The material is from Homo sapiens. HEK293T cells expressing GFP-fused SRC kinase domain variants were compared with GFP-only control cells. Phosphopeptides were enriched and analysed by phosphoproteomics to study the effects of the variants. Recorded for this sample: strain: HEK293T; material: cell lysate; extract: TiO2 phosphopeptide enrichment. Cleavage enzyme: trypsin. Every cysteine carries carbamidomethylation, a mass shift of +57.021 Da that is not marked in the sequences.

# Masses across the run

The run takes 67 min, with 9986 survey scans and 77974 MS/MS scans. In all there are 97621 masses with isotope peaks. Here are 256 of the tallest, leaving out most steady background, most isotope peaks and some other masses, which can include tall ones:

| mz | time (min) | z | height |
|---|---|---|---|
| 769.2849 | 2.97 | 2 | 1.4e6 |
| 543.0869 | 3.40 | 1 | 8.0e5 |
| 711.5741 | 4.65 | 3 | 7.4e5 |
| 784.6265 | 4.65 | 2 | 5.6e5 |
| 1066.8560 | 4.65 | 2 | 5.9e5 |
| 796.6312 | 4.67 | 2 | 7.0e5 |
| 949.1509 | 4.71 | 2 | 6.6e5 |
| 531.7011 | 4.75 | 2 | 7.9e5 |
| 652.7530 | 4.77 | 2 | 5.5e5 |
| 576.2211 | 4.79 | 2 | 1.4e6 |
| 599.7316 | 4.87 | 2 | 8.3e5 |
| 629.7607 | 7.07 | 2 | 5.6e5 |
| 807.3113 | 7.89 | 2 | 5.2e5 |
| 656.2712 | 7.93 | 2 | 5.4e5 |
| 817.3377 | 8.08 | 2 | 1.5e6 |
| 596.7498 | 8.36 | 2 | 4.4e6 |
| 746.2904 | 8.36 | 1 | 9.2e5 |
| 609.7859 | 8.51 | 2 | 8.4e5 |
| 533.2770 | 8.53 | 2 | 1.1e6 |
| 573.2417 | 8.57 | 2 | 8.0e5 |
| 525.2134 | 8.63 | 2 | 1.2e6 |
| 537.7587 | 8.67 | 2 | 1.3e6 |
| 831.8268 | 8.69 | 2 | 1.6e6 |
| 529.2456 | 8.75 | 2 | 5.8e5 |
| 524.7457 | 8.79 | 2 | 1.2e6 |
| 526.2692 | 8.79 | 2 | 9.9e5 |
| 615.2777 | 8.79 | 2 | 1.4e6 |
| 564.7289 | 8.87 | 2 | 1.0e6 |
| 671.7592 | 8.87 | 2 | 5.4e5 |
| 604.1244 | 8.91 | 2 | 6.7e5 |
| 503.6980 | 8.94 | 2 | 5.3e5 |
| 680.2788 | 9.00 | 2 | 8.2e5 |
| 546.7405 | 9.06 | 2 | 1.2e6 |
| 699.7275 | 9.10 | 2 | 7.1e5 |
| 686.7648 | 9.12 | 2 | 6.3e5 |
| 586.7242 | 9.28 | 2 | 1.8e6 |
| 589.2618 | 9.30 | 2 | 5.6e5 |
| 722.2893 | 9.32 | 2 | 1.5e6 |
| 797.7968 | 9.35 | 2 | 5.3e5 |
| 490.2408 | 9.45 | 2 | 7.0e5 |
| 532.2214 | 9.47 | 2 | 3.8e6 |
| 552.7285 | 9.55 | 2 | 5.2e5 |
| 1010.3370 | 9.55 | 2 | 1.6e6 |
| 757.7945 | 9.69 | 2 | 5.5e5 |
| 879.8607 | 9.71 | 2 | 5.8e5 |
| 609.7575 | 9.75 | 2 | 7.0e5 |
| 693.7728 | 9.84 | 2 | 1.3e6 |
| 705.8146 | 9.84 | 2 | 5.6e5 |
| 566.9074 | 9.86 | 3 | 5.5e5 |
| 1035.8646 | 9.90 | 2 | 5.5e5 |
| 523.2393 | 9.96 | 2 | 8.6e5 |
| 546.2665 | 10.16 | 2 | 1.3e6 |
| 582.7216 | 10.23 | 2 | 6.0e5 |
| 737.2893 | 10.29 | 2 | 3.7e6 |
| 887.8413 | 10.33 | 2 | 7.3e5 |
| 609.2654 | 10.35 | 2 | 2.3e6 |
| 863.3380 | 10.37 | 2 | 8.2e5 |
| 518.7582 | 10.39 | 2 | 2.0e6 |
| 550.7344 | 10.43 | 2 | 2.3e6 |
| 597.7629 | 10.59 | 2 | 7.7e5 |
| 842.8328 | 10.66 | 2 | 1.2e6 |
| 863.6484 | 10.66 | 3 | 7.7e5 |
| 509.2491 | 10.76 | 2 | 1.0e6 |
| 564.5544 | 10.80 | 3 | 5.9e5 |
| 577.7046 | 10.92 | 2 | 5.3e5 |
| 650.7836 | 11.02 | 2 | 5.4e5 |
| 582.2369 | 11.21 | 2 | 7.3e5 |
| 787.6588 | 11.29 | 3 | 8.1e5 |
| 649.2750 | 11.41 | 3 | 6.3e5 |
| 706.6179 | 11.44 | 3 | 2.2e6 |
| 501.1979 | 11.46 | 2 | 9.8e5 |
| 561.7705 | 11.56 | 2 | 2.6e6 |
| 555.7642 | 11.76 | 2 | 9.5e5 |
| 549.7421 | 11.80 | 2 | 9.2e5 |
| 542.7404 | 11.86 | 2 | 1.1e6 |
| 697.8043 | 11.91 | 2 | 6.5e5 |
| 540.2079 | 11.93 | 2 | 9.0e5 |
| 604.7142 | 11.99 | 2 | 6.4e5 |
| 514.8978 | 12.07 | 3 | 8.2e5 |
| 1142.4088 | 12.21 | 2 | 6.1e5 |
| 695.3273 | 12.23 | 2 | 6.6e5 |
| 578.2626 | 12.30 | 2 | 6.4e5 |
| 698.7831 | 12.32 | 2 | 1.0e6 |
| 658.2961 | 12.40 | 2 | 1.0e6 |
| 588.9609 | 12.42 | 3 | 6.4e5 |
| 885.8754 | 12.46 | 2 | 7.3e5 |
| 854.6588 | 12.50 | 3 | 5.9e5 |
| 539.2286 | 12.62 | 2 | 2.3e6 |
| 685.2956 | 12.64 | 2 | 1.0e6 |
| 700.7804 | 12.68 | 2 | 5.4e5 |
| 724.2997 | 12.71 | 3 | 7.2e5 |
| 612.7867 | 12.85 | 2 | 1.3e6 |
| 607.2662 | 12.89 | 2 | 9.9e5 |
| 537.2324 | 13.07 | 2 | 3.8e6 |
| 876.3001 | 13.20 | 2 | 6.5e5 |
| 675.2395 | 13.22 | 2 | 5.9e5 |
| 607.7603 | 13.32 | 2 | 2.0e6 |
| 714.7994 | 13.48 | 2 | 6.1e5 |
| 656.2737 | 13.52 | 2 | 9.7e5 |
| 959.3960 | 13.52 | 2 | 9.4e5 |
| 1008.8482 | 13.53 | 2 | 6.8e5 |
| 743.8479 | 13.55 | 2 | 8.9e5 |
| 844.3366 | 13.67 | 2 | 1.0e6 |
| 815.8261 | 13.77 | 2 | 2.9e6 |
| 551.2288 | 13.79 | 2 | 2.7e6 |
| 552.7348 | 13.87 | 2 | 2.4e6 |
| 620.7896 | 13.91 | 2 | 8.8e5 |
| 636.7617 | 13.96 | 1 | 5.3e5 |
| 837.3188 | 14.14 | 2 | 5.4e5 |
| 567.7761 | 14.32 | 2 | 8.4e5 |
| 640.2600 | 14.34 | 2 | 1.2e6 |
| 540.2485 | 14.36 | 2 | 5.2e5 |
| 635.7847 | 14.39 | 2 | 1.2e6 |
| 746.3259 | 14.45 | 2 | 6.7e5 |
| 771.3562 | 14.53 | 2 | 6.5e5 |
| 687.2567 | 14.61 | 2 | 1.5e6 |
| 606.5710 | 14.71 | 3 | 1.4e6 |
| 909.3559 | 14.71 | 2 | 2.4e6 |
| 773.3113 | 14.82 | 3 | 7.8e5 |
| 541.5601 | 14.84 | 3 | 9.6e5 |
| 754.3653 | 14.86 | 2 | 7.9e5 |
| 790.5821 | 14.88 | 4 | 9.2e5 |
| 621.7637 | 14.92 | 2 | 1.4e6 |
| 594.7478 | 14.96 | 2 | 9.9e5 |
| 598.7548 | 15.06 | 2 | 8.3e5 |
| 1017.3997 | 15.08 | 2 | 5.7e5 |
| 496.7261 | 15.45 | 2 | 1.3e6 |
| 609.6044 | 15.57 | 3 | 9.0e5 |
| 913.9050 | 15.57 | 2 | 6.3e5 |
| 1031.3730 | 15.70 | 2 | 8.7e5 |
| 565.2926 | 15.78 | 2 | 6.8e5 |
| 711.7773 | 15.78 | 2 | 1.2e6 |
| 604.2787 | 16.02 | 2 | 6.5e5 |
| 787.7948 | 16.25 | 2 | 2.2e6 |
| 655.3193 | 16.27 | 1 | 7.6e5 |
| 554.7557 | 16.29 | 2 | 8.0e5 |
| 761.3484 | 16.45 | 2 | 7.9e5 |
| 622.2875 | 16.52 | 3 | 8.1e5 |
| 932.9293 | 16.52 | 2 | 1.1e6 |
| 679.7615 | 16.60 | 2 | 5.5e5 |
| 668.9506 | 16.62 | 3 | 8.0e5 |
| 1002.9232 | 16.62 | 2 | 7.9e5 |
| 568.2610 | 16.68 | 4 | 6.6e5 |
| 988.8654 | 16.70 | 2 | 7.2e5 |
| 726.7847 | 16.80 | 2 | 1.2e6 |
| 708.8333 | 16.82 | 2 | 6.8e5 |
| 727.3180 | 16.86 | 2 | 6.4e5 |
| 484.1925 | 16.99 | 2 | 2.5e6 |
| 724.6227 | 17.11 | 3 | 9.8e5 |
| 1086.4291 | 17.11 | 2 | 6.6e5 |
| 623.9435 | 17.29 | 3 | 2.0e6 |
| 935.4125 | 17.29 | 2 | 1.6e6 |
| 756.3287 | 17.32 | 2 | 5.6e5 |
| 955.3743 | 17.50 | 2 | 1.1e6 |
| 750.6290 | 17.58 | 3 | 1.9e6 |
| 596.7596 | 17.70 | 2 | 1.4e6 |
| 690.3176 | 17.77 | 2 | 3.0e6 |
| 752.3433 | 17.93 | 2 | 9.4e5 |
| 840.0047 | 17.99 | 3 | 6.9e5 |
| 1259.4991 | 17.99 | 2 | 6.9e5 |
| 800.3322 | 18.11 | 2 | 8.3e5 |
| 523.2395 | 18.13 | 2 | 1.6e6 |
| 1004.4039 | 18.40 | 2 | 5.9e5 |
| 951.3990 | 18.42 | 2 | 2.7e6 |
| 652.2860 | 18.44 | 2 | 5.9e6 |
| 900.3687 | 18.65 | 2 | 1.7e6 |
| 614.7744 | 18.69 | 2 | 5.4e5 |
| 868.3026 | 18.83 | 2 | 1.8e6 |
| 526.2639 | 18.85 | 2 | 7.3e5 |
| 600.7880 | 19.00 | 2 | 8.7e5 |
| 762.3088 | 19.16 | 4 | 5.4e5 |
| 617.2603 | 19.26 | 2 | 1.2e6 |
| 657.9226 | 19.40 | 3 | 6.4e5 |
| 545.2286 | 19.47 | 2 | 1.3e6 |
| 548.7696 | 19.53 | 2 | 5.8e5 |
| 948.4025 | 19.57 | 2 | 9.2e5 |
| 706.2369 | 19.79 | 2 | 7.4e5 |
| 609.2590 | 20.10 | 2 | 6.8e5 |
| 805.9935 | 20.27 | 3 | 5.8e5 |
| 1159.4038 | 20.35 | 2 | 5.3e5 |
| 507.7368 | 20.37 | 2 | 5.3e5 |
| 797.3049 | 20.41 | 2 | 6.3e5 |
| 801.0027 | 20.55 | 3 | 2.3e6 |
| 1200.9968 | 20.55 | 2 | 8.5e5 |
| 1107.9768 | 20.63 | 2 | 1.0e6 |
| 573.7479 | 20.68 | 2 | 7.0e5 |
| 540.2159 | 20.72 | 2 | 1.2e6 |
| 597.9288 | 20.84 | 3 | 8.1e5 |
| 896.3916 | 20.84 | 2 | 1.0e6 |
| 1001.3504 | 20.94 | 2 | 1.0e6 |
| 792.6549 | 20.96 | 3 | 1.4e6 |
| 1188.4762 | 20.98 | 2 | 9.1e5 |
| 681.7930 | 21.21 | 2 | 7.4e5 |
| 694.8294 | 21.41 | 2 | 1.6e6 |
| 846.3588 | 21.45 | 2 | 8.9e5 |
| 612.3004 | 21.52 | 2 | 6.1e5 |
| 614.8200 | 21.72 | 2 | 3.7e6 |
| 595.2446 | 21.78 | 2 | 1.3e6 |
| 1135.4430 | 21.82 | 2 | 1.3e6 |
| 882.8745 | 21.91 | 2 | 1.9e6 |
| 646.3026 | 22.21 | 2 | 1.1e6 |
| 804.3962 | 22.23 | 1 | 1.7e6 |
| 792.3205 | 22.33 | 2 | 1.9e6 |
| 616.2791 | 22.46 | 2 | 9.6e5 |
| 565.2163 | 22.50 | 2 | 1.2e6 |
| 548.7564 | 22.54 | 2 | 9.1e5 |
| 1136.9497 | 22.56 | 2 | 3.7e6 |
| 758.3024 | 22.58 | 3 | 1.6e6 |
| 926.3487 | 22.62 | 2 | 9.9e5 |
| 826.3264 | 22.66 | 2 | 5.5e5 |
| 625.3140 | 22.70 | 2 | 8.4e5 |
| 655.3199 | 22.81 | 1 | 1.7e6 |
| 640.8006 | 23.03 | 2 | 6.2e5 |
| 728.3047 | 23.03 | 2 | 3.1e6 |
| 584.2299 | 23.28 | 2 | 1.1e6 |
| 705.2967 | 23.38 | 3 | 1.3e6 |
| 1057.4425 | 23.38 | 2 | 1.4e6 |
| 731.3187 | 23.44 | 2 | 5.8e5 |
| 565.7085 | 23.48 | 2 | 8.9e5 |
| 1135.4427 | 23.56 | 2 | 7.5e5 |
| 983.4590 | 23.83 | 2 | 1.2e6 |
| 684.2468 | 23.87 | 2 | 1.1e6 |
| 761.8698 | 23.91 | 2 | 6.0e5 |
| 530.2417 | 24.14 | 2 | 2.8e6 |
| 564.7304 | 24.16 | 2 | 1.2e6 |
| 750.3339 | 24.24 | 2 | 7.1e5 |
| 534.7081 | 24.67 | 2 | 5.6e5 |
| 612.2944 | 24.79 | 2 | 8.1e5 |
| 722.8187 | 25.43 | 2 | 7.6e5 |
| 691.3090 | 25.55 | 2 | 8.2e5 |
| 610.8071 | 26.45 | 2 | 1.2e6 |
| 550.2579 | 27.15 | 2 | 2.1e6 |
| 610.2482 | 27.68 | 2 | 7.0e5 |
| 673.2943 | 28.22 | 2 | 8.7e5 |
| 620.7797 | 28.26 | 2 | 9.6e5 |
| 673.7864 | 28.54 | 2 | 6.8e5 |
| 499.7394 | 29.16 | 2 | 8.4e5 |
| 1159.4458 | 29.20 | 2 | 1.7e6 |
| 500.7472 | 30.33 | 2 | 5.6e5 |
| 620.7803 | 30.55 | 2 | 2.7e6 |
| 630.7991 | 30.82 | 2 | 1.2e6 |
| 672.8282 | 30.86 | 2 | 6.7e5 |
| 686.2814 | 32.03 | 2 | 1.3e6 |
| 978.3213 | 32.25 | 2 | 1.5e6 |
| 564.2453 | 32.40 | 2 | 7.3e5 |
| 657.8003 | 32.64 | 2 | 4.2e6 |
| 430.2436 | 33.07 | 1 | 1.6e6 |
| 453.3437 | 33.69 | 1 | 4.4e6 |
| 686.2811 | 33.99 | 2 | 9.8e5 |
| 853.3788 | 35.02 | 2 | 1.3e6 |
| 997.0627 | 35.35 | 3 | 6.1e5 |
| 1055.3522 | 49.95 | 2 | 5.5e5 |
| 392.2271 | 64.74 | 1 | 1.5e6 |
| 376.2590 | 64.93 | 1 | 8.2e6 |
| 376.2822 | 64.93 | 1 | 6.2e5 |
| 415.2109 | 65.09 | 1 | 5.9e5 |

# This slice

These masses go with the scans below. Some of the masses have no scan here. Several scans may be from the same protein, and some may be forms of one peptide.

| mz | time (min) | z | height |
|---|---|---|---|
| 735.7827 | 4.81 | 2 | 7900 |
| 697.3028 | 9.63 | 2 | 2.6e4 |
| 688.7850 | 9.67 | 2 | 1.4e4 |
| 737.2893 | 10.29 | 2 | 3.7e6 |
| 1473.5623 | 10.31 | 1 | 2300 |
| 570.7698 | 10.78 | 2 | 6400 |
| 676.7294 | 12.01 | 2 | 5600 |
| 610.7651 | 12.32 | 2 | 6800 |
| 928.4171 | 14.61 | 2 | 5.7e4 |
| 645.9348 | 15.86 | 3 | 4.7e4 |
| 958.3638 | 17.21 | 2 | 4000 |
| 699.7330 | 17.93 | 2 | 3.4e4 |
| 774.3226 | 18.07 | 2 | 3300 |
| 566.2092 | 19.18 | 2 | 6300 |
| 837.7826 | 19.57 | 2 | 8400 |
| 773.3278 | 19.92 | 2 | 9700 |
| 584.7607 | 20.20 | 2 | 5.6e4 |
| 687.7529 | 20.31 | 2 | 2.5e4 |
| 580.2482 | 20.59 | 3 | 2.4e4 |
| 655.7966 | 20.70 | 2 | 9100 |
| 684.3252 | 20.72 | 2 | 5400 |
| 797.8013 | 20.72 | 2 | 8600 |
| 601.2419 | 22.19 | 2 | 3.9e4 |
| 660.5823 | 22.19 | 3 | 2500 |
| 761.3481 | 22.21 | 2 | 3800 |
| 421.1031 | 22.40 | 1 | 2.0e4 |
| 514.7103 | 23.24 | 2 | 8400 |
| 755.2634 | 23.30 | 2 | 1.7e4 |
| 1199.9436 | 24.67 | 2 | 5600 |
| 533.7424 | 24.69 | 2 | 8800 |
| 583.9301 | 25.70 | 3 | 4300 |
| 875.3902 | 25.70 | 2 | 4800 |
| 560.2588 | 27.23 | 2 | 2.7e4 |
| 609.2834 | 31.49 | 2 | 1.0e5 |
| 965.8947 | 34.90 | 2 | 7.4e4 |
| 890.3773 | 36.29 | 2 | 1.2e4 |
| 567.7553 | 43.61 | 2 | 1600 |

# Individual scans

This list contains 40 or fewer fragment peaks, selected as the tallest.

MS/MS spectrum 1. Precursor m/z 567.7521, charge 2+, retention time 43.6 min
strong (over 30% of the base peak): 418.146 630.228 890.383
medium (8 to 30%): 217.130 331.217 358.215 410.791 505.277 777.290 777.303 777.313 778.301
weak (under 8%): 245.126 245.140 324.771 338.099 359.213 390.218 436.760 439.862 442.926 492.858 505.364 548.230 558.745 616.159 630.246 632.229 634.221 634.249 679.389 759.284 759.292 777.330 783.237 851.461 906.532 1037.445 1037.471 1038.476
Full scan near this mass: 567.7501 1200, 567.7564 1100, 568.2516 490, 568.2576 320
Putative IDs:
* PFLFPDY[+79.9663]R - 99%
Labelled peaks: 418.146: y2, 630.228: y4, 777.290: y5, 890.383: y6, 1037.445: y7, 245.126: b2, 358.215: b3, 505.277: b4, 759.284: y5-H2O, 217.130: a2, 558.745: parent-H2O^2+

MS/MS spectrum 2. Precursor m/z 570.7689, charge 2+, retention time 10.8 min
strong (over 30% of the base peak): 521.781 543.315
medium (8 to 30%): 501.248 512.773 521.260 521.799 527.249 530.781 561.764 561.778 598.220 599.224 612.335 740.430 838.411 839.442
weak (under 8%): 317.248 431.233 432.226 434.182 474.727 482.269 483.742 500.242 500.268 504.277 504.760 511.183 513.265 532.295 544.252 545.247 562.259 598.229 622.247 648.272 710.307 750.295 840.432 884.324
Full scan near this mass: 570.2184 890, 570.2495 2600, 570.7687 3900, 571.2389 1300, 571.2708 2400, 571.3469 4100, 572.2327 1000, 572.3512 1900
Putative IDs:
* SSQKS[+79.9663]PELGK - 99%
Labelled peaks: 543.315: y5, 710.307: y6, 838.411: y7, 483.742: y8^2+, 527.249: y9^2+, 431.233: b4, 598.220: b5, 612.335: y6-H3PO4, 740.430: y7-H3PO4, 474.727: y8-H2O^2+, 500.242: b5-H3PO4, 839.442: b8-H3PO4, 521.781: parent-H3PO4^2+, 561.764: parent-H2O^2+, 562.259: parent-NH3^2+

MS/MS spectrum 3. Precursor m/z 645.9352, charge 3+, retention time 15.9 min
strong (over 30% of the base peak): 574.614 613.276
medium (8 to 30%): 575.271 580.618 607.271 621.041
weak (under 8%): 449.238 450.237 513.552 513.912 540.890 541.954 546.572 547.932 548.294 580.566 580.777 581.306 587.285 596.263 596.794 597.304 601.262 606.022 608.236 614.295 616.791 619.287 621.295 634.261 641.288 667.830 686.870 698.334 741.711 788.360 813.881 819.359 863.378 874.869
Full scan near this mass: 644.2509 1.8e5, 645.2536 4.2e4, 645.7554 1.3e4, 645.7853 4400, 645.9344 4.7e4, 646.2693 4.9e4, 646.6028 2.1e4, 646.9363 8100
Putative IDs: no confident match

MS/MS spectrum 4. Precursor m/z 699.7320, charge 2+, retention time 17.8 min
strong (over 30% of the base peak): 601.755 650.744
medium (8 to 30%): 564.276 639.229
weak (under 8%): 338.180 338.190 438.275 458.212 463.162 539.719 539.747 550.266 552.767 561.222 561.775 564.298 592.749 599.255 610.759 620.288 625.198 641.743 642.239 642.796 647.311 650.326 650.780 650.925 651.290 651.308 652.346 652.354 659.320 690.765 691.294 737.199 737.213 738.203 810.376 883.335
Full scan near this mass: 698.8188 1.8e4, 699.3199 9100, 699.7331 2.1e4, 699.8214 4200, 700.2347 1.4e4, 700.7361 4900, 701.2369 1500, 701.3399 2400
Putative IDs:
* S[+79.9663]RS[+79.9663]YT[+79.9663]PEYR - 35%
* S[+79.9663]RSY[+79.9663]T[+79.9663]PEYR - 10%
* none of these - 55%
Too few site-determining ions to place the modification firmly.
Labelled peaks, assuming the first: 338.180: y2, 564.276: y4, 647.311: y5-H3PO4, 810.376: y6-H3PO4, 737.199: b5-H3PO4, 650.744: parent-H3PO4^2+

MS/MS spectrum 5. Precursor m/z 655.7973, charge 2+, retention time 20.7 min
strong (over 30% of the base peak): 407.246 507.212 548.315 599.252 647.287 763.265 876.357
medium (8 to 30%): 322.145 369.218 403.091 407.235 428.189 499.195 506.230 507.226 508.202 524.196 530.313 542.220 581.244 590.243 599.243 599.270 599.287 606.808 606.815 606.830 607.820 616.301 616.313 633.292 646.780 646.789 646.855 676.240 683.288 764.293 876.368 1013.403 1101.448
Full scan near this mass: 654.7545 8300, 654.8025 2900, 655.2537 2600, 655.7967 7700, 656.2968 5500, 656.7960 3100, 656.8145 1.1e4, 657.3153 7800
Putative IDs:
* LPSHLSEY[+79.9663]ER - 99%
Labelled peaks: 676.240: y4, 763.265: y5, 876.357: y6, 1013.403: y7, 507.212: y7^2+, 599.252: y9^2+, 548.315: b5, 542.220: y8-NH3^2+, 590.243: y9-H2O^2+, 530.313: b5-H2O, 606.808: parent-H3PO4^2+, 646.789: parent-H2O^2+, 647.287: parent-NH3^2+

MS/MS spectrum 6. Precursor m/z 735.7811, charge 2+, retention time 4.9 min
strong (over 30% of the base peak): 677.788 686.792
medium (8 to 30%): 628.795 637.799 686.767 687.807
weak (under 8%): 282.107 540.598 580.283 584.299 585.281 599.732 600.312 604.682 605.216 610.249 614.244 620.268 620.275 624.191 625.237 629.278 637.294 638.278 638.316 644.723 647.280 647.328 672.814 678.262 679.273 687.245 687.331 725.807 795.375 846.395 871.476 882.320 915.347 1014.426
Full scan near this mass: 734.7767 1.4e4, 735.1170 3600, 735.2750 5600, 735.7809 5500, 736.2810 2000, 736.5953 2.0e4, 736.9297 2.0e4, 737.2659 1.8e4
Putative IDs:
* DSRVS[+79.9663]TSSQES[+79.9663]K - 25%
* DSRVS[+79.9663]TSS[+79.9663]QESK - 20%
* DSRVS[+79.9663]TS[+79.9663]SQESK - 15%
* DSRVS[+79.9663]T[+79.9663]SSQESK - 5%
* none of these - 35%
Too few site-determining ions to place the modification firmly.
Labelled peaks, assuming the first: 678.262: y11^2+, 625.237: b5, 915.347: y8-H3PO4, 1014.426: y9-H3PO4, 629.278: y11-H3PO4^2+, 882.320: b8-H2O, 686.792: parent-H3PO4^2+

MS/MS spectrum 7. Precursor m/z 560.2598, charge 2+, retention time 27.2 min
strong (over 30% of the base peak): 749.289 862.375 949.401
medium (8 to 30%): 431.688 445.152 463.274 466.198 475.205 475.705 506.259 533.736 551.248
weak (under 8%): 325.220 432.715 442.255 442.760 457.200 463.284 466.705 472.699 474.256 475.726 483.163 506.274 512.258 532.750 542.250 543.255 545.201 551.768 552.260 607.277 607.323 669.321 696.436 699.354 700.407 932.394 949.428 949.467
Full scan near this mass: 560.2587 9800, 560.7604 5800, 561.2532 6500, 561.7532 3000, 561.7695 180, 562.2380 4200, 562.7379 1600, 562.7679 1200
Putative IDs:
* GLSLY[+79.9663]TTER - 98%
Labelled peaks: 506.259: y4, 749.289: y5, 862.375: y6, 431.688: y6^2+, 949.401: y7, 475.205: y7^2+, 932.394: y7-NH3, 466.198: y7-H2O^2+, 551.248: parent-H2O^2+, 545.201: internal-SLY[+79.9663]T, 475.705: y7^2+ 13C

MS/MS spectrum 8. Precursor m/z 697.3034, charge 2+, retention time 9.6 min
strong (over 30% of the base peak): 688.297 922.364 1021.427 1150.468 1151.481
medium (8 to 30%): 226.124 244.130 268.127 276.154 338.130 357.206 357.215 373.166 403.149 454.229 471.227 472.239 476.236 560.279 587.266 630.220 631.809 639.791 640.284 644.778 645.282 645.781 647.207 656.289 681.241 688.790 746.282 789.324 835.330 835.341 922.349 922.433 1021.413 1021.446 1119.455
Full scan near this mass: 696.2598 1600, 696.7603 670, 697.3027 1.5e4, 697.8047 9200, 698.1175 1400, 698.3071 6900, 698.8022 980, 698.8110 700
Putative IDs:
* DKEVSDDEAEEK - 99%
Labelled peaks: 276.154: y2, 476.236: y4, 835.330: y7, 922.364: y8, 1021.427: y9, 1150.468: y10, 639.791: y11^2+, 244.130: b2, 373.166: b3, 472.239: b4, 789.324: b7, 587.266: y5-H2O, 454.229: b4-H2O, 656.289: b6-H2O, 688.297: parent-H2O^2+, 688.790: parent-NH3^2+, 357.215: internal-KEV, 1151.481: y10 13C

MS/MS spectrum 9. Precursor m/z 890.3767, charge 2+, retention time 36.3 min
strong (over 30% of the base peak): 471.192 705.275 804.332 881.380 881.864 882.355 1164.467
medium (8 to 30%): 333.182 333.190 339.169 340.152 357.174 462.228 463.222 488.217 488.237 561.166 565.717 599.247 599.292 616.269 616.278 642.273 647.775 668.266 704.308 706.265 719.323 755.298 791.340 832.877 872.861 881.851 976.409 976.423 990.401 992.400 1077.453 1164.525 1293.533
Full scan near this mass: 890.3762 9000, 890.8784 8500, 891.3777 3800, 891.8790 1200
Putative IDs:
* QLDMQSSWVY[+79.9663]ETGR - 98%
Labelled peaks: 333.190: y3, 462.228: y4, 804.332: y6, 990.401: y7, 1077.453: y8, 1164.467: y9, 357.174: b3, 488.217: b4, 616.278: b5, 976.423: b8, 339.169: b3-H2O, 340.152: b3-NH3, 471.192: b4-NH3, 599.247: b5-NH3, 881.380: parent-H2O^2+, 881.864: parent-NH3^2+

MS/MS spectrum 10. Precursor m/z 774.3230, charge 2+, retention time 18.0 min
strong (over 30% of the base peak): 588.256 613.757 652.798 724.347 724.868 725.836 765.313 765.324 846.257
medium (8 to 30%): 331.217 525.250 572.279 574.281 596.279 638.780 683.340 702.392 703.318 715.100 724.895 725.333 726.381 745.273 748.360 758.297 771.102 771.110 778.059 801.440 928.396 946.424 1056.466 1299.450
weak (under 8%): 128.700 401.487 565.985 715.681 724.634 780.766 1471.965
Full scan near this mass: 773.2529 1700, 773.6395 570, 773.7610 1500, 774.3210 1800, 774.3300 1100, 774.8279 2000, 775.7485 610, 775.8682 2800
Putative IDs:
* EDQTEY[+79.9663]LEERR - 85%
* none of these - 15%
Labelled peaks: 331.217: y2, 702.392: y5, 588.256: y8^2+, 846.257: b6, 572.279: y4-NH3, 928.396: y6-NH3, 1056.466: y7-H2O, 725.333: parent-H3PO4^2+, 765.313: parent-H2O^2+, 725.836: parent-H3PO4^2+ 13C

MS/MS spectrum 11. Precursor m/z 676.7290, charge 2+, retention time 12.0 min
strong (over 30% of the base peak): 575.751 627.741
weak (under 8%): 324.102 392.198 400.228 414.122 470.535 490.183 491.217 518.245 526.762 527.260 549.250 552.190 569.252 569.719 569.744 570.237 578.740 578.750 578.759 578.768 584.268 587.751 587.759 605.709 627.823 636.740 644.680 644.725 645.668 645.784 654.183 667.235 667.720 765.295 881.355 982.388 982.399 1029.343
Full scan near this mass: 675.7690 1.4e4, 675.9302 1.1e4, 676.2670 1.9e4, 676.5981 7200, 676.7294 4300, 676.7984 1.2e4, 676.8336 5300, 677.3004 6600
Putative IDs: unknown

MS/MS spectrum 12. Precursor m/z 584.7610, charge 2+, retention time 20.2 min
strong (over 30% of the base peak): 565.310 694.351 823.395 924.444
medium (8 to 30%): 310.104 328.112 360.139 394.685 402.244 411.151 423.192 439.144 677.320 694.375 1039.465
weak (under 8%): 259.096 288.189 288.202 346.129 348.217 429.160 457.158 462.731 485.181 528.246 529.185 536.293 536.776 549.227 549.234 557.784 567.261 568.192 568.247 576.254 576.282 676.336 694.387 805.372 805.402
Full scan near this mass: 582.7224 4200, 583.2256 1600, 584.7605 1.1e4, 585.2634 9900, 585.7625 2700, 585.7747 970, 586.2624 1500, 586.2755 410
Putative IDs:
* EDTEEYNLR - 99%
Labelled peaks: 288.202: y2, 402.244: y3, 565.310: y4, 694.351: y5, 823.395: y6, 924.444: y7, 462.731: y7^2+, 1039.465: y8, 346.129: b3, 676.336: y5-H2O, 677.320: y5-NH3, 805.372: y6-H2O, 328.112: b3-H2O, 457.158: b4-H2O, 576.254: parent-NH3^2+, 360.139: internal-TEE

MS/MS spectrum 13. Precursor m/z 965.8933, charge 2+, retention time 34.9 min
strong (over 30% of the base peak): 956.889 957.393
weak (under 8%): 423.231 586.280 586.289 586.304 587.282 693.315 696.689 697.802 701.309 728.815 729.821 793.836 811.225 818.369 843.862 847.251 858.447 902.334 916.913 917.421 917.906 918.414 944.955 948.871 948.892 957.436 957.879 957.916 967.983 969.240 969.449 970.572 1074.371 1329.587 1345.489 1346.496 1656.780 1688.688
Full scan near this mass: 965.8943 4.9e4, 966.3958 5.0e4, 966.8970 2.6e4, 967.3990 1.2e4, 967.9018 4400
Putative IDs:
* EDTEEY[+79.9663]NLRDYFEK - 99%
Labelled peaks: 423.231: y3, 586.289: y4, 701.309: y5, 728.815: y10^2+, 843.862: y12^2+, 847.251: b6, 1074.371: b8, 1345.489: b10, 916.913: parent-H3PO4^2+, 956.889: parent-H2O^2+, 957.393: parent-NH3^2+, 917.421: parent-H3PO4^2+ 13C, 1346.496: b10 13C

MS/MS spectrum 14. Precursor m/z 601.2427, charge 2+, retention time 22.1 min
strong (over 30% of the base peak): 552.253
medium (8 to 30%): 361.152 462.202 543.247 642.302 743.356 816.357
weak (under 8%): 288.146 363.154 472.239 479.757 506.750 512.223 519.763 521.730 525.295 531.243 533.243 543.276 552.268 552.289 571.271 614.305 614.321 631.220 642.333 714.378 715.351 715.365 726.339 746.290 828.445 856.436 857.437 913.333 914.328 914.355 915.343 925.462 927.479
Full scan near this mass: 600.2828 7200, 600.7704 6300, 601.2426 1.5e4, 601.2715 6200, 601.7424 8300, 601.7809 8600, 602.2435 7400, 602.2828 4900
Putative IDs:
* MRPGEATLS[+79.9663]C - 99%
Labelled peaks: 631.220: y5, 914.328: y8, 288.146: b2, 571.271: b5, 642.302: b6, 743.356: b7, 856.436: b8, 512.223: b9^2+, 361.152: y3-H3PO4, 462.202: y4-H3PO4, 533.243: y5-H3PO4, 816.357: y8-H3PO4, 925.462: b9-H3PO4, 543.276: a5, 828.445: a8, 552.253: parent-H3PO4^2+, 857.437: b8 13C

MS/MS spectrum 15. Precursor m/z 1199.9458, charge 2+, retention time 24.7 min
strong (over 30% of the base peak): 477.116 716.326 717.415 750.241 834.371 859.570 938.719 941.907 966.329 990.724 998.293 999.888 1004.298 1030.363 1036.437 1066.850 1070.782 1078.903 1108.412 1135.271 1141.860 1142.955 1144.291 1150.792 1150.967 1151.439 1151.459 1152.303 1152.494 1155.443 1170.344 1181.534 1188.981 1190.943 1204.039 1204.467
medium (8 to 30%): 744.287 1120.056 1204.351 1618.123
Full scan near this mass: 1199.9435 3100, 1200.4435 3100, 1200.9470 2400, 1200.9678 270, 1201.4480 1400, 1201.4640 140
Putative IDs:
* EDSCSGSDAGSAAGSTYEPS[+79.9663]PMR - 50%
* none of these - 50%
Labelled peaks: 1204.467: y10, 966.329: b10, 1150.967: parent-H3PO4^2+, 1190.943: parent-H2O^2+, 1151.459: parent-H3PO4^2+ 13C

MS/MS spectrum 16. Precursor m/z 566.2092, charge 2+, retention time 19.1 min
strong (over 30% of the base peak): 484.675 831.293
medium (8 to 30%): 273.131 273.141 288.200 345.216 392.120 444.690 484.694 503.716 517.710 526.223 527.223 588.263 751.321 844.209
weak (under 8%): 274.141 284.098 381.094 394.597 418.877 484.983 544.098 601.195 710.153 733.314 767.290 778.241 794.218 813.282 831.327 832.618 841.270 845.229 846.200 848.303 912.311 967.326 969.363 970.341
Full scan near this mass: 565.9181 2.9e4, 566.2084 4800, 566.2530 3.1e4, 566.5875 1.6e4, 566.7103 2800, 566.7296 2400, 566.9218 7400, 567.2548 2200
Putative IDs:
* Y[+79.9663]HYY[+79.9663]GIR - 45%
* YHY[+79.9663]Y[+79.9663]GIR - 20%
* Y[+79.9663]HY[+79.9663]YGIR - 15%
* Y[+79.9663]HYY[+79.9663]GLR - 5%
Labelled peaks, assuming the first: 288.200: y2, 588.263: y4, 751.321: y5, 444.690: y6^2+, 381.094: b2, 844.209: b5

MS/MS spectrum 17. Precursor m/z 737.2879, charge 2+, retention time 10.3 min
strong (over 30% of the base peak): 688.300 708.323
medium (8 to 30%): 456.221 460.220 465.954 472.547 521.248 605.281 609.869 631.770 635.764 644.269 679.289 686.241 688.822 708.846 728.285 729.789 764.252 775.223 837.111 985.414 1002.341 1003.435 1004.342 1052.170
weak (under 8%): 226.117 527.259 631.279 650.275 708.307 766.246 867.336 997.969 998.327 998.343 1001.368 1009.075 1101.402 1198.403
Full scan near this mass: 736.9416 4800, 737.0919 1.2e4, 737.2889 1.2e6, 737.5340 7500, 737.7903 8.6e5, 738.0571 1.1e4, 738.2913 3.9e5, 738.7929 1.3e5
Putative IDs:
* DKEVS[+79.9663]DDEAEEK - 90%
Labelled peaks: 605.281: y5, 1002.341: y8, 1101.402: y9, 998.327: b8, 1198.403: b10, 1003.435: y9-H3PO4, 226.117: b2-H2O, 688.300: parent-H3PO4^2+, 728.285: parent-H2O^2+

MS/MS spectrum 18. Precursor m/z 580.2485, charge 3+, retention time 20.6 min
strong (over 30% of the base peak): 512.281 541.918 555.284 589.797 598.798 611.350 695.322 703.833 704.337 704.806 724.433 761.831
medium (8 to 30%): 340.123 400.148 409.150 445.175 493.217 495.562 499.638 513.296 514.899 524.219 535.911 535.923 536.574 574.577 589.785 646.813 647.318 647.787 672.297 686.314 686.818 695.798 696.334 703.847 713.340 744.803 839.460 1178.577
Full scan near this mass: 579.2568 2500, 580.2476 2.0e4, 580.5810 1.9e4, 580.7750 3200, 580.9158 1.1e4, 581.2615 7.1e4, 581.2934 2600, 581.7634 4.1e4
Putative IDs:
* SENNSS[+79.9663]NSDIVHVEK - 60%
* SENNSSNS[+79.9663]DIVHVEK - 35%
Too few site-determining ions to place the modification firmly.
Labelled peaks, assuming the first: 512.281: y4, 611.350: y5, 724.433: y6, 839.460: y7, 647.787: y11^2+, 704.806: y12^2+, 761.831: y13^2+, 555.284: y10-H3PO4^2+, 598.798: y11-H3PO4^2+, 695.798: y12-H2O^2+, 574.577: parent-NH3^3+

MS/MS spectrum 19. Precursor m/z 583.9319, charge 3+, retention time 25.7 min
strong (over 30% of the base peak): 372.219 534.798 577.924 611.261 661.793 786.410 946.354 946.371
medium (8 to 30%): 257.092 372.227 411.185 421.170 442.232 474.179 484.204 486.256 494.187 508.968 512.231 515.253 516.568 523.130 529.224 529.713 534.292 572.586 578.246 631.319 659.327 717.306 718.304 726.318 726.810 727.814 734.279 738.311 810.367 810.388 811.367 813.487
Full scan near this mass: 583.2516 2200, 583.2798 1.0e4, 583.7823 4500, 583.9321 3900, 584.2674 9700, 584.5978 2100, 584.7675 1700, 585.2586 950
Putative IDs:
* QGLETFKPDY[+79.9663]SEQK - 99%
Labelled peaks: 734.279: y5, 946.354: y7, 611.261: y9^2+, 661.793: y10^2+, 726.318: y11^2+, 811.367: y13^2+, 738.311: b12^2+, 529.224: y8-NH3^2+, 717.306: y11-H2O^2+, 411.185: b4-NH3, 512.231: b5-NH3, 786.410: b7-H2O, 442.232: b8-H2O^2+, 577.924: parent-H2O^3+, 578.246: parent-NH3^3+

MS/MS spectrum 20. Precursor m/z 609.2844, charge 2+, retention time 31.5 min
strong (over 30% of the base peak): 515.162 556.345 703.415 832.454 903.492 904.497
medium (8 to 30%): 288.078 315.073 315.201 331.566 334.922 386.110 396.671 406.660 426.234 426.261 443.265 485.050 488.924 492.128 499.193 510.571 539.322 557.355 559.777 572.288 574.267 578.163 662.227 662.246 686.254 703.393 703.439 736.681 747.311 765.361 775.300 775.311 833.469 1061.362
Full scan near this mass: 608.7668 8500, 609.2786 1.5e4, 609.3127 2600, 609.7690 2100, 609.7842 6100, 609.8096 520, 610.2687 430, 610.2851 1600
Putative IDs:
* AY[+79.9663]AEFLQPAK - 99%
Labelled peaks: 315.201: y3, 443.265: y4, 556.345: y5, 703.415: y6, 832.454: y7, 903.492: y8, 315.073: b2, 386.110: b3, 515.162: b4, 662.227: b5, 775.311: b6, 426.234: y4-NH3, 539.322: y5-NH3, 747.311: a6, 904.497: y8 13C

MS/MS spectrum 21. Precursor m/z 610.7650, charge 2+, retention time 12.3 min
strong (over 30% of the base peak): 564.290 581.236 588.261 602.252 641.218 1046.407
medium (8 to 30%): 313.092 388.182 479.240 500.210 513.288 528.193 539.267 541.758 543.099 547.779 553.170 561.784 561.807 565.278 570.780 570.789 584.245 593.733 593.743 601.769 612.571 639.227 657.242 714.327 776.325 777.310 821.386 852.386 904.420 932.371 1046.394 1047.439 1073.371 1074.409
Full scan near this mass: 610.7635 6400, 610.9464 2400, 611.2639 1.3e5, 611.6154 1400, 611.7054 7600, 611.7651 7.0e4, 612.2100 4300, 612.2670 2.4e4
Putative IDs:
* RY[+79.9663]QEFQNR - 99%
Labelled peaks: 564.290: y4, 821.386: y6, 528.193: b3, 657.242: b4, 932.371: b6, 1046.407: b7, 639.227: b4-H2O, 500.210: a3, 561.784: parent-H3PO4^2+, 601.769: parent-H2O^2+, 602.252: parent-NH3^2+

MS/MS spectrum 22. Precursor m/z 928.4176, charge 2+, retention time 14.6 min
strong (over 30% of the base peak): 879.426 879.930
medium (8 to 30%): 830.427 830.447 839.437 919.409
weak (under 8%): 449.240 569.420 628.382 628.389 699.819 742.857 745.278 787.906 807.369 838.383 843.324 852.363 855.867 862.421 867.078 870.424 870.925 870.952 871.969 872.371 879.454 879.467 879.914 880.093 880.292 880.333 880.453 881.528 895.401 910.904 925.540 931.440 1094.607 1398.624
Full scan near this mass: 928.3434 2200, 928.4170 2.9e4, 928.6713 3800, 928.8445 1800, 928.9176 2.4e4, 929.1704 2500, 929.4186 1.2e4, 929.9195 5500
Putative IDs:
* LSSLRAS[+79.9663]TSKS[+79.9663]ESSQK - 15%
* LSSLRAST[+79.9663]SKS[+79.9663]ESSQK - 10%
* LS[+79.9663]SLRASTSKS[+79.9663]ESSQK - 5%
* LSSLRAS[+79.9663]TSKSES[+79.9663]SQK - 5%
* none of these - 65%
Too few site-determining ions to place the modification firmly.
Labelled peaks, assuming the first: 449.240: y4, 745.278: y6, 628.382: b6, 862.421: y8-H3PO4, 879.426: parent-H3PO4^2+, 919.409: parent-H2O^2+

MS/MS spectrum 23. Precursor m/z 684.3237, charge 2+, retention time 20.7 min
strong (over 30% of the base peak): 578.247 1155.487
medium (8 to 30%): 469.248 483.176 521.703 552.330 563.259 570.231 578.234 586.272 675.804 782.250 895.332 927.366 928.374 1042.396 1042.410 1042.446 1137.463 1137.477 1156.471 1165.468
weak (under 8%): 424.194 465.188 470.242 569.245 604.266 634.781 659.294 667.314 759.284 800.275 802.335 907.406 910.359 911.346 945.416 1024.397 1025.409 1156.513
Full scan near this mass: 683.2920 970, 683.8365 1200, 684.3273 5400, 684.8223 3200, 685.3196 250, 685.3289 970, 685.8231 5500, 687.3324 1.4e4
Putative IDs:
* VILDY[+79.9663]NTAHNK - 99%
Labelled peaks: 469.248: y4, 927.366: y7, 1042.396: y8, 521.703: y8^2+, 1155.487: y9, 578.247: y9^2+, 634.781: y10^2+, 667.314: y6-NH3, 910.359: y7-NH3, 1024.397: y8-H2O, 1137.477: y9-H2O, 569.245: y9-H2O^2+, 675.804: parent-NH3^2+, 424.194: internal-NTAH, 1025.409: y8-H2O 13C

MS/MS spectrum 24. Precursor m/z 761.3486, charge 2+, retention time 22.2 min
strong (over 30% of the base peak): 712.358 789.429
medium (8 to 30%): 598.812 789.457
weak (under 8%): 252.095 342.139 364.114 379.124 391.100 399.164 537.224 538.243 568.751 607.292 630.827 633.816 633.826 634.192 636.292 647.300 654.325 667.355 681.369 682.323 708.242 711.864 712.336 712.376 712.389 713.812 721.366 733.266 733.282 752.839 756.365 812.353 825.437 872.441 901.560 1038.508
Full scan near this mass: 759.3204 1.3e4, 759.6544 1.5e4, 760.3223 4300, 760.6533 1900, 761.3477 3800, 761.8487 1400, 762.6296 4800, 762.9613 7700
Putative IDs:
* S[+79.9663]ASNGHVPGTPVYR - 55%
* SAS[+79.9663]NGHVPGTPVYR - 35%
Too few site-determining ions to place the modification firmly.
Labelled peaks, assuming the first: 789.429: y7, 598.812: y11^2+, 634.192: b6, 733.266: b7, 633.816: y12-NH3^2+, 342.139: b4-H3PO4, 399.164: b5-H3PO4, 712.358: parent-H3PO4^2+, 752.839: parent-NH3^2+

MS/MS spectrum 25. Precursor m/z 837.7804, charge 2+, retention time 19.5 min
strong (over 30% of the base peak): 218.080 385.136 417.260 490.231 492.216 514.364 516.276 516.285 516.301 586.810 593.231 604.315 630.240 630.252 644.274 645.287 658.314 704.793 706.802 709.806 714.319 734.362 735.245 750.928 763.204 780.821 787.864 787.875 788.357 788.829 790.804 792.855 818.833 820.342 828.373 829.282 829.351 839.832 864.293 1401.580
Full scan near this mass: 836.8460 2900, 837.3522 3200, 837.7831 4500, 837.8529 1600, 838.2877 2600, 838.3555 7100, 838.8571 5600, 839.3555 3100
Putative IDs:
* GY[+79.9663]DRYEDY[+79.9663]DYR - 55%
* GY[+79.9663]DRYEDYDY[+79.9663]R - 20%
* GYDRY[+79.9663]EDY[+79.9663]DYR - 5%
* none of these - 20%
Too few site-determining ions to place the modification firmly.
Labelled peaks, assuming the first: 630.240: y8^2+, 735.245: b5, 864.293: b6, 829.282: parent-NH3^2+

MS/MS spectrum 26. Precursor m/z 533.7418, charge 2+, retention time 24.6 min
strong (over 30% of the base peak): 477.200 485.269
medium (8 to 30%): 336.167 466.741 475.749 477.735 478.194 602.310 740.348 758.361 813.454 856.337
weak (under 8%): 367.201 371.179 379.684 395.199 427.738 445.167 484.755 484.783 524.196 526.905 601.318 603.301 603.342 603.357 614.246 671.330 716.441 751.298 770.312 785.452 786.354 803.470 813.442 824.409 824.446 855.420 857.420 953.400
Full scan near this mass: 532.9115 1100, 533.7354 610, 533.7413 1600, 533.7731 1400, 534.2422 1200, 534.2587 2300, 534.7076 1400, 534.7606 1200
Putative IDs:
* LPSS[+79.9663]PLGCR - 99%
Labelled peaks: 602.310: y5, 856.337: y7, 953.400: y8, 477.200: y8^2+, 671.330: y6-H3PO4, 751.298: y6-H2O, 336.167: y6-H3PO4^2+, 758.361: y7-H3PO4, 379.684: y7-H3PO4^2+, 855.420: y8-H3PO4, 367.201: b4-H3PO4, 484.755: parent-H3PO4^2+

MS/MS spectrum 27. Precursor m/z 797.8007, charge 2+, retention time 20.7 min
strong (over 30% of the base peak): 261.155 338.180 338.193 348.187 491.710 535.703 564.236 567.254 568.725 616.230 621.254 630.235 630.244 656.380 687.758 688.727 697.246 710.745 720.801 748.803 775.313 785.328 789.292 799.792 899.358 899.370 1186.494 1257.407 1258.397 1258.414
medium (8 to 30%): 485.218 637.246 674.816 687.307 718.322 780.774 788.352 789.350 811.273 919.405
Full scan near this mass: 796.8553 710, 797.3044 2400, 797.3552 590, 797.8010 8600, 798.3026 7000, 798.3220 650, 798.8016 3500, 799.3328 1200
Putative IDs:
* GYDRYEDY[+79.9663]DYR - 99%
Labelled peaks: 338.180: y2, 811.273: y5, 630.244: y8^2+, 687.758: y9^2+, 899.358: b7, 1257.407: b9, 710.745: b10^2+, 789.292: parent-NH3^2+, 1258.414: b9 13C

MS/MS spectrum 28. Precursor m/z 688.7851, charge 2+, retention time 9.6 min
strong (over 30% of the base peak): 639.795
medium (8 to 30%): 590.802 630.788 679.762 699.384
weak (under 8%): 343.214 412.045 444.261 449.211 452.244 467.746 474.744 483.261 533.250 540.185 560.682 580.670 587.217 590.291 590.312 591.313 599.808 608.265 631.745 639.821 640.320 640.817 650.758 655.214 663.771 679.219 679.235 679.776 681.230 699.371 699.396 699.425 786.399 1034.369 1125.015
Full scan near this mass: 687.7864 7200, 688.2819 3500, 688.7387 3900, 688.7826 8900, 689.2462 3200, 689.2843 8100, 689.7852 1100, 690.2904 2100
Putative IDs:
* S[+79.9663]QSKS[+79.9663]PTGTPAR - 60%
* SQS[+79.9663]KS[+79.9663]PTGTPAR - 20%
* S[+79.9663]QS[+79.9663]KSPTGTPAR - 5%
Too few site-determining ions to place the modification firmly.
Labelled peaks, assuming the first: 343.214: y3, 444.261: y4, 699.384: y7, 1034.369: b9, 483.261: y5-H2O, 639.795: parent-H3PO4^2+, 679.776: parent-H2O^2+

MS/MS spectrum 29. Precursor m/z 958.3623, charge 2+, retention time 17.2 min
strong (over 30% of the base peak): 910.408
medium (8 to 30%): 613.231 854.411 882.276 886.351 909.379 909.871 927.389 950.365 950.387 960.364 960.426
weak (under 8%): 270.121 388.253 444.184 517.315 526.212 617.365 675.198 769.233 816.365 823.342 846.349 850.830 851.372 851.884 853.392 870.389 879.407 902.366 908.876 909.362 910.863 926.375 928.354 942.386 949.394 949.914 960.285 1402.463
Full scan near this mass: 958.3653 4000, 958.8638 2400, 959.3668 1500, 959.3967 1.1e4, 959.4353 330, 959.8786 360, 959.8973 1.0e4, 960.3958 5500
Putative IDs:
* AGY[+79.9663]STDESSSSS[+79.9663]LHATR - 15%
* AGY[+79.9663]STDESSSS[+79.9663]SLHATR - 10%
* AGY[+79.9663]STDESSSSSLHAT[+79.9663]R - 10%
* none of these - 65%
Too few site-determining ions to place the modification firmly.
Labelled peaks, assuming the first: 851.372: y7, 675.198: b6, 960.285: b9-H2O, 909.379: parent-H3PO4^2+

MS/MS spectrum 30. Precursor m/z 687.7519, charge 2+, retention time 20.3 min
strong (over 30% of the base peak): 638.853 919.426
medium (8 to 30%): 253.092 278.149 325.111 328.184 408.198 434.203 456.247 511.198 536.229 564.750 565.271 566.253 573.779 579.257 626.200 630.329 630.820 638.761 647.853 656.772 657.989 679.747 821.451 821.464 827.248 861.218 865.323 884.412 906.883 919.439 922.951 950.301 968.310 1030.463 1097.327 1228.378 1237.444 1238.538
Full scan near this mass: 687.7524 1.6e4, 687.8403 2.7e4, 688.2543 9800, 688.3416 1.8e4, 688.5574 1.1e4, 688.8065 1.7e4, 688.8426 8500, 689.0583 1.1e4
Putative IDs:
* HDEEDY[+79.9663]VEMK - 99%
Labelled peaks: 278.149: y2, 1237.444: y9, 253.092: b2, 626.200: b5, 968.310: b7, 1097.327: b8, 1228.378: b9, 950.301: b7-H2O, 638.761: parent-H3PO4^2+

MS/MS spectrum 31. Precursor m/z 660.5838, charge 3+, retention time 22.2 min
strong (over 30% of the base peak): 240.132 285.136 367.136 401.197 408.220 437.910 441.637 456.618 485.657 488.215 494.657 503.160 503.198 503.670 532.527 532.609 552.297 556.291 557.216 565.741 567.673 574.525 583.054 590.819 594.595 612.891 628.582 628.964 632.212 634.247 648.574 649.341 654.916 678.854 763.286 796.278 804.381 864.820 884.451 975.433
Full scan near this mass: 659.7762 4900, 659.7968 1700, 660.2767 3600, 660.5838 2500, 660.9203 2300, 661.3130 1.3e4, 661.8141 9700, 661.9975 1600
Putative IDs:
* EDEEEDEEEEEQTDPK - 60%
* none of these - 40%
Labelled peaks: 975.433: y8, 488.215: y8^2+, 503.160: b4, 632.212: b5, 654.916: parent-NH3^3+

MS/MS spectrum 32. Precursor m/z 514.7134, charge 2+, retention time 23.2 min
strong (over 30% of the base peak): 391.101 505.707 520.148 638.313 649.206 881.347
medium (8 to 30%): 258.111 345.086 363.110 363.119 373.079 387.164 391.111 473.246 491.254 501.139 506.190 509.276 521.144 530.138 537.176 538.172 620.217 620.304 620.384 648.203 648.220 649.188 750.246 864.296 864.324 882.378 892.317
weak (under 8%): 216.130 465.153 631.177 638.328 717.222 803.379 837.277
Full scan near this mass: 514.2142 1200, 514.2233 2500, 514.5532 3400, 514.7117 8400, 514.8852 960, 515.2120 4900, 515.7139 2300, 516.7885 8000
Putative IDs:
* FY[+79.9663]EQFSK - 98%
Labelled peaks: 509.276: y4, 638.313: y5, 881.347: y6, 391.101: b2, 520.148: b3, 648.203: b4, 491.254: y4-H2O, 620.304: y5-H2O, 864.324: y6-NH3, 631.177: b4-NH3, 864.296: b6-H2O, 363.110: a2, 505.707: parent-H2O^2+, 506.190: parent-NH3^2+, 345.086: internal-Y[+79.9663]E-CO, 373.079: internal-Y[+79.9663]E, 501.139: internal-Y[+79.9663]EQ

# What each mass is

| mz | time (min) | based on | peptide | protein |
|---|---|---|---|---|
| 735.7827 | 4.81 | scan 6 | DSRVS[+79.9663]TSSQES[+79.9663]K (only a guess) | ZC3H14, if the peptide is right |
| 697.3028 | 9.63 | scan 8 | DKEVSDDEAEEK | HSP90AA1 |
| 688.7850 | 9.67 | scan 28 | S[+79.9663]QSKS[+79.9663]PTGTPAR (site uncertain) | TRA2A |
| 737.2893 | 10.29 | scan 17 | DKEVS[+79.9663]DDEAEEK | HSP90AA1 |
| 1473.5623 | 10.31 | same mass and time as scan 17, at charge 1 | DKEVS[+79.9663]DDEAEEK | HSP90AA1 |
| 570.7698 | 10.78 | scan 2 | SSQKS[+79.9663]PELGK | ZNF629 |
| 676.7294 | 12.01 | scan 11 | unassigned | - |
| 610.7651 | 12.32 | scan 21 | RY[+79.9663]QEFQNR | PLCB3 |
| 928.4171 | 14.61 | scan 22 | LSSLRAS[+79.9663]TSKS[+79.9663]ESSQK (only a guess) | RPS6, if the peptide is right |
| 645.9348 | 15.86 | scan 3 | unassigned | - |
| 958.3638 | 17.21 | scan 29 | AGY[+79.9663]STDESSSSS[+79.9663]LHATR (only a guess) | FXR2, if the peptide is right |
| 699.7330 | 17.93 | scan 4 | S[+79.9663]RS[+79.9663]YT[+79.9663]PEYR (only a guess) | TRA2A, if the peptide is right |
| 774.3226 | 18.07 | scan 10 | EDQTEY[+79.9663]LEERR | HSP90AA1 (or a close relative) |
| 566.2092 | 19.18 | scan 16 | Y[+79.9663]HYY[+79.9663]GIR (site uncertain) | RFX2 (or a close relative) |
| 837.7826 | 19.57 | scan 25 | GY[+79.9663]DRYEDY[+79.9663]DYR (site uncertain) | TRA2A |
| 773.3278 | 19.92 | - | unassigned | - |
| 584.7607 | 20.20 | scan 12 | EDTEEYNLR | HNRNPA3 |
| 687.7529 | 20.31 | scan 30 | HDEEDY[+79.9663]VEMK | SUDS3 |
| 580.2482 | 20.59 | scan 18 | SENNSS[+79.9663]NSDIVHVEK (site uncertain) | BCL2L13 |
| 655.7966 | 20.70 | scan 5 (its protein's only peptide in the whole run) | LPSHLSEY[+79.9663]ER | RAD17 (rests on one peptide) |
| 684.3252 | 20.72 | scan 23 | VILDY[+79.9663]NTAHNK | TRIM25 |
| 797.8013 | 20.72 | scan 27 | GYDRYEDY[+79.9663]DYR | TRA2A |
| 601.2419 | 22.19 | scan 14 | MRPGEATLS[+79.9663]C | WDR4 |
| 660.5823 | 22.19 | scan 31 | EDEEEDEEEEEQTDPK (uncertain) | PLCB3, if the peptide is right |
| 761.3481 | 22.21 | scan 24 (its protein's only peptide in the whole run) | S[+79.9663]ASNGHVPGTPVYR (site uncertain) | IQCE (rests on one peptide) |
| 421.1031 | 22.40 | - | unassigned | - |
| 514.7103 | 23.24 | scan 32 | FY[+79.9663]EQFSK | HSP90AA1 |
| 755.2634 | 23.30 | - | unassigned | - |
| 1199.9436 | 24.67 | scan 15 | EDSCSGSDAGSAAGSTYEPS[+79.9663]PMR (only a guess) | HEATR6, if the peptide is right |
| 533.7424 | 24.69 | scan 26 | LPSS[+79.9663]PLGCR | HJURP |
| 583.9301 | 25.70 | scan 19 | QGLETFKPDY[+79.9663]SEQK | NUFIP2 |
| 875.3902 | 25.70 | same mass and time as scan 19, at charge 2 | QGLETFKPDY[+79.9663]SEQK | NUFIP2 |
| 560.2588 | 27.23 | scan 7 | GLSLY[+79.9663]TTER | TRA2A (or a close relative) |
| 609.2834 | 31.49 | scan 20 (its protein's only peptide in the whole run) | AY[+79.9663]AEFLQPAK | R3HCC1L (rests on one peptide) |
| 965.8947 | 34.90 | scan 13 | EDTEEY[+79.9663]NLRDYFEK | HNRNPA3 |
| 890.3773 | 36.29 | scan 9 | QLDMQSSWVY[+79.9663]ETGR | ZC3H14 |
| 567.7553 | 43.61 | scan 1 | PFLFPDY[+79.9663]R | ZNF629 |

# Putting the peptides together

- Scans 1 and 2: 2 peptides of Zinc finger protein 629 (ZNF629, Q9UEG4). These scans cover residues 689-696 and 741-750 of its 869 residues.
- Scans 7, 25, 27 and 28: 3 peptides of Transformer-2 protein homolog alpha (TRA2A, Q13595). These scans cover residues 16-27, 125-133 and 245-255 of its 282 residues. 1 of the peptides could also come from a close relative. Scan 4 may belong here too.
- Scans 8, 10, 17 and 32: 3 peptides of Heat shock protein HSP 90-alpha (HSP90AA1, P07900). These scans cover residues 192-202, 227-238 and 437-443 of its 732 residues. 1 of the peptides could also come from a close relative.
- Scans 12 and 13: 2 peptides of Heterogeneous nuclear ribonucleoprotein A3 (HNRNPA3, P51991). These scans cover residues 135-148 of its 378 residues.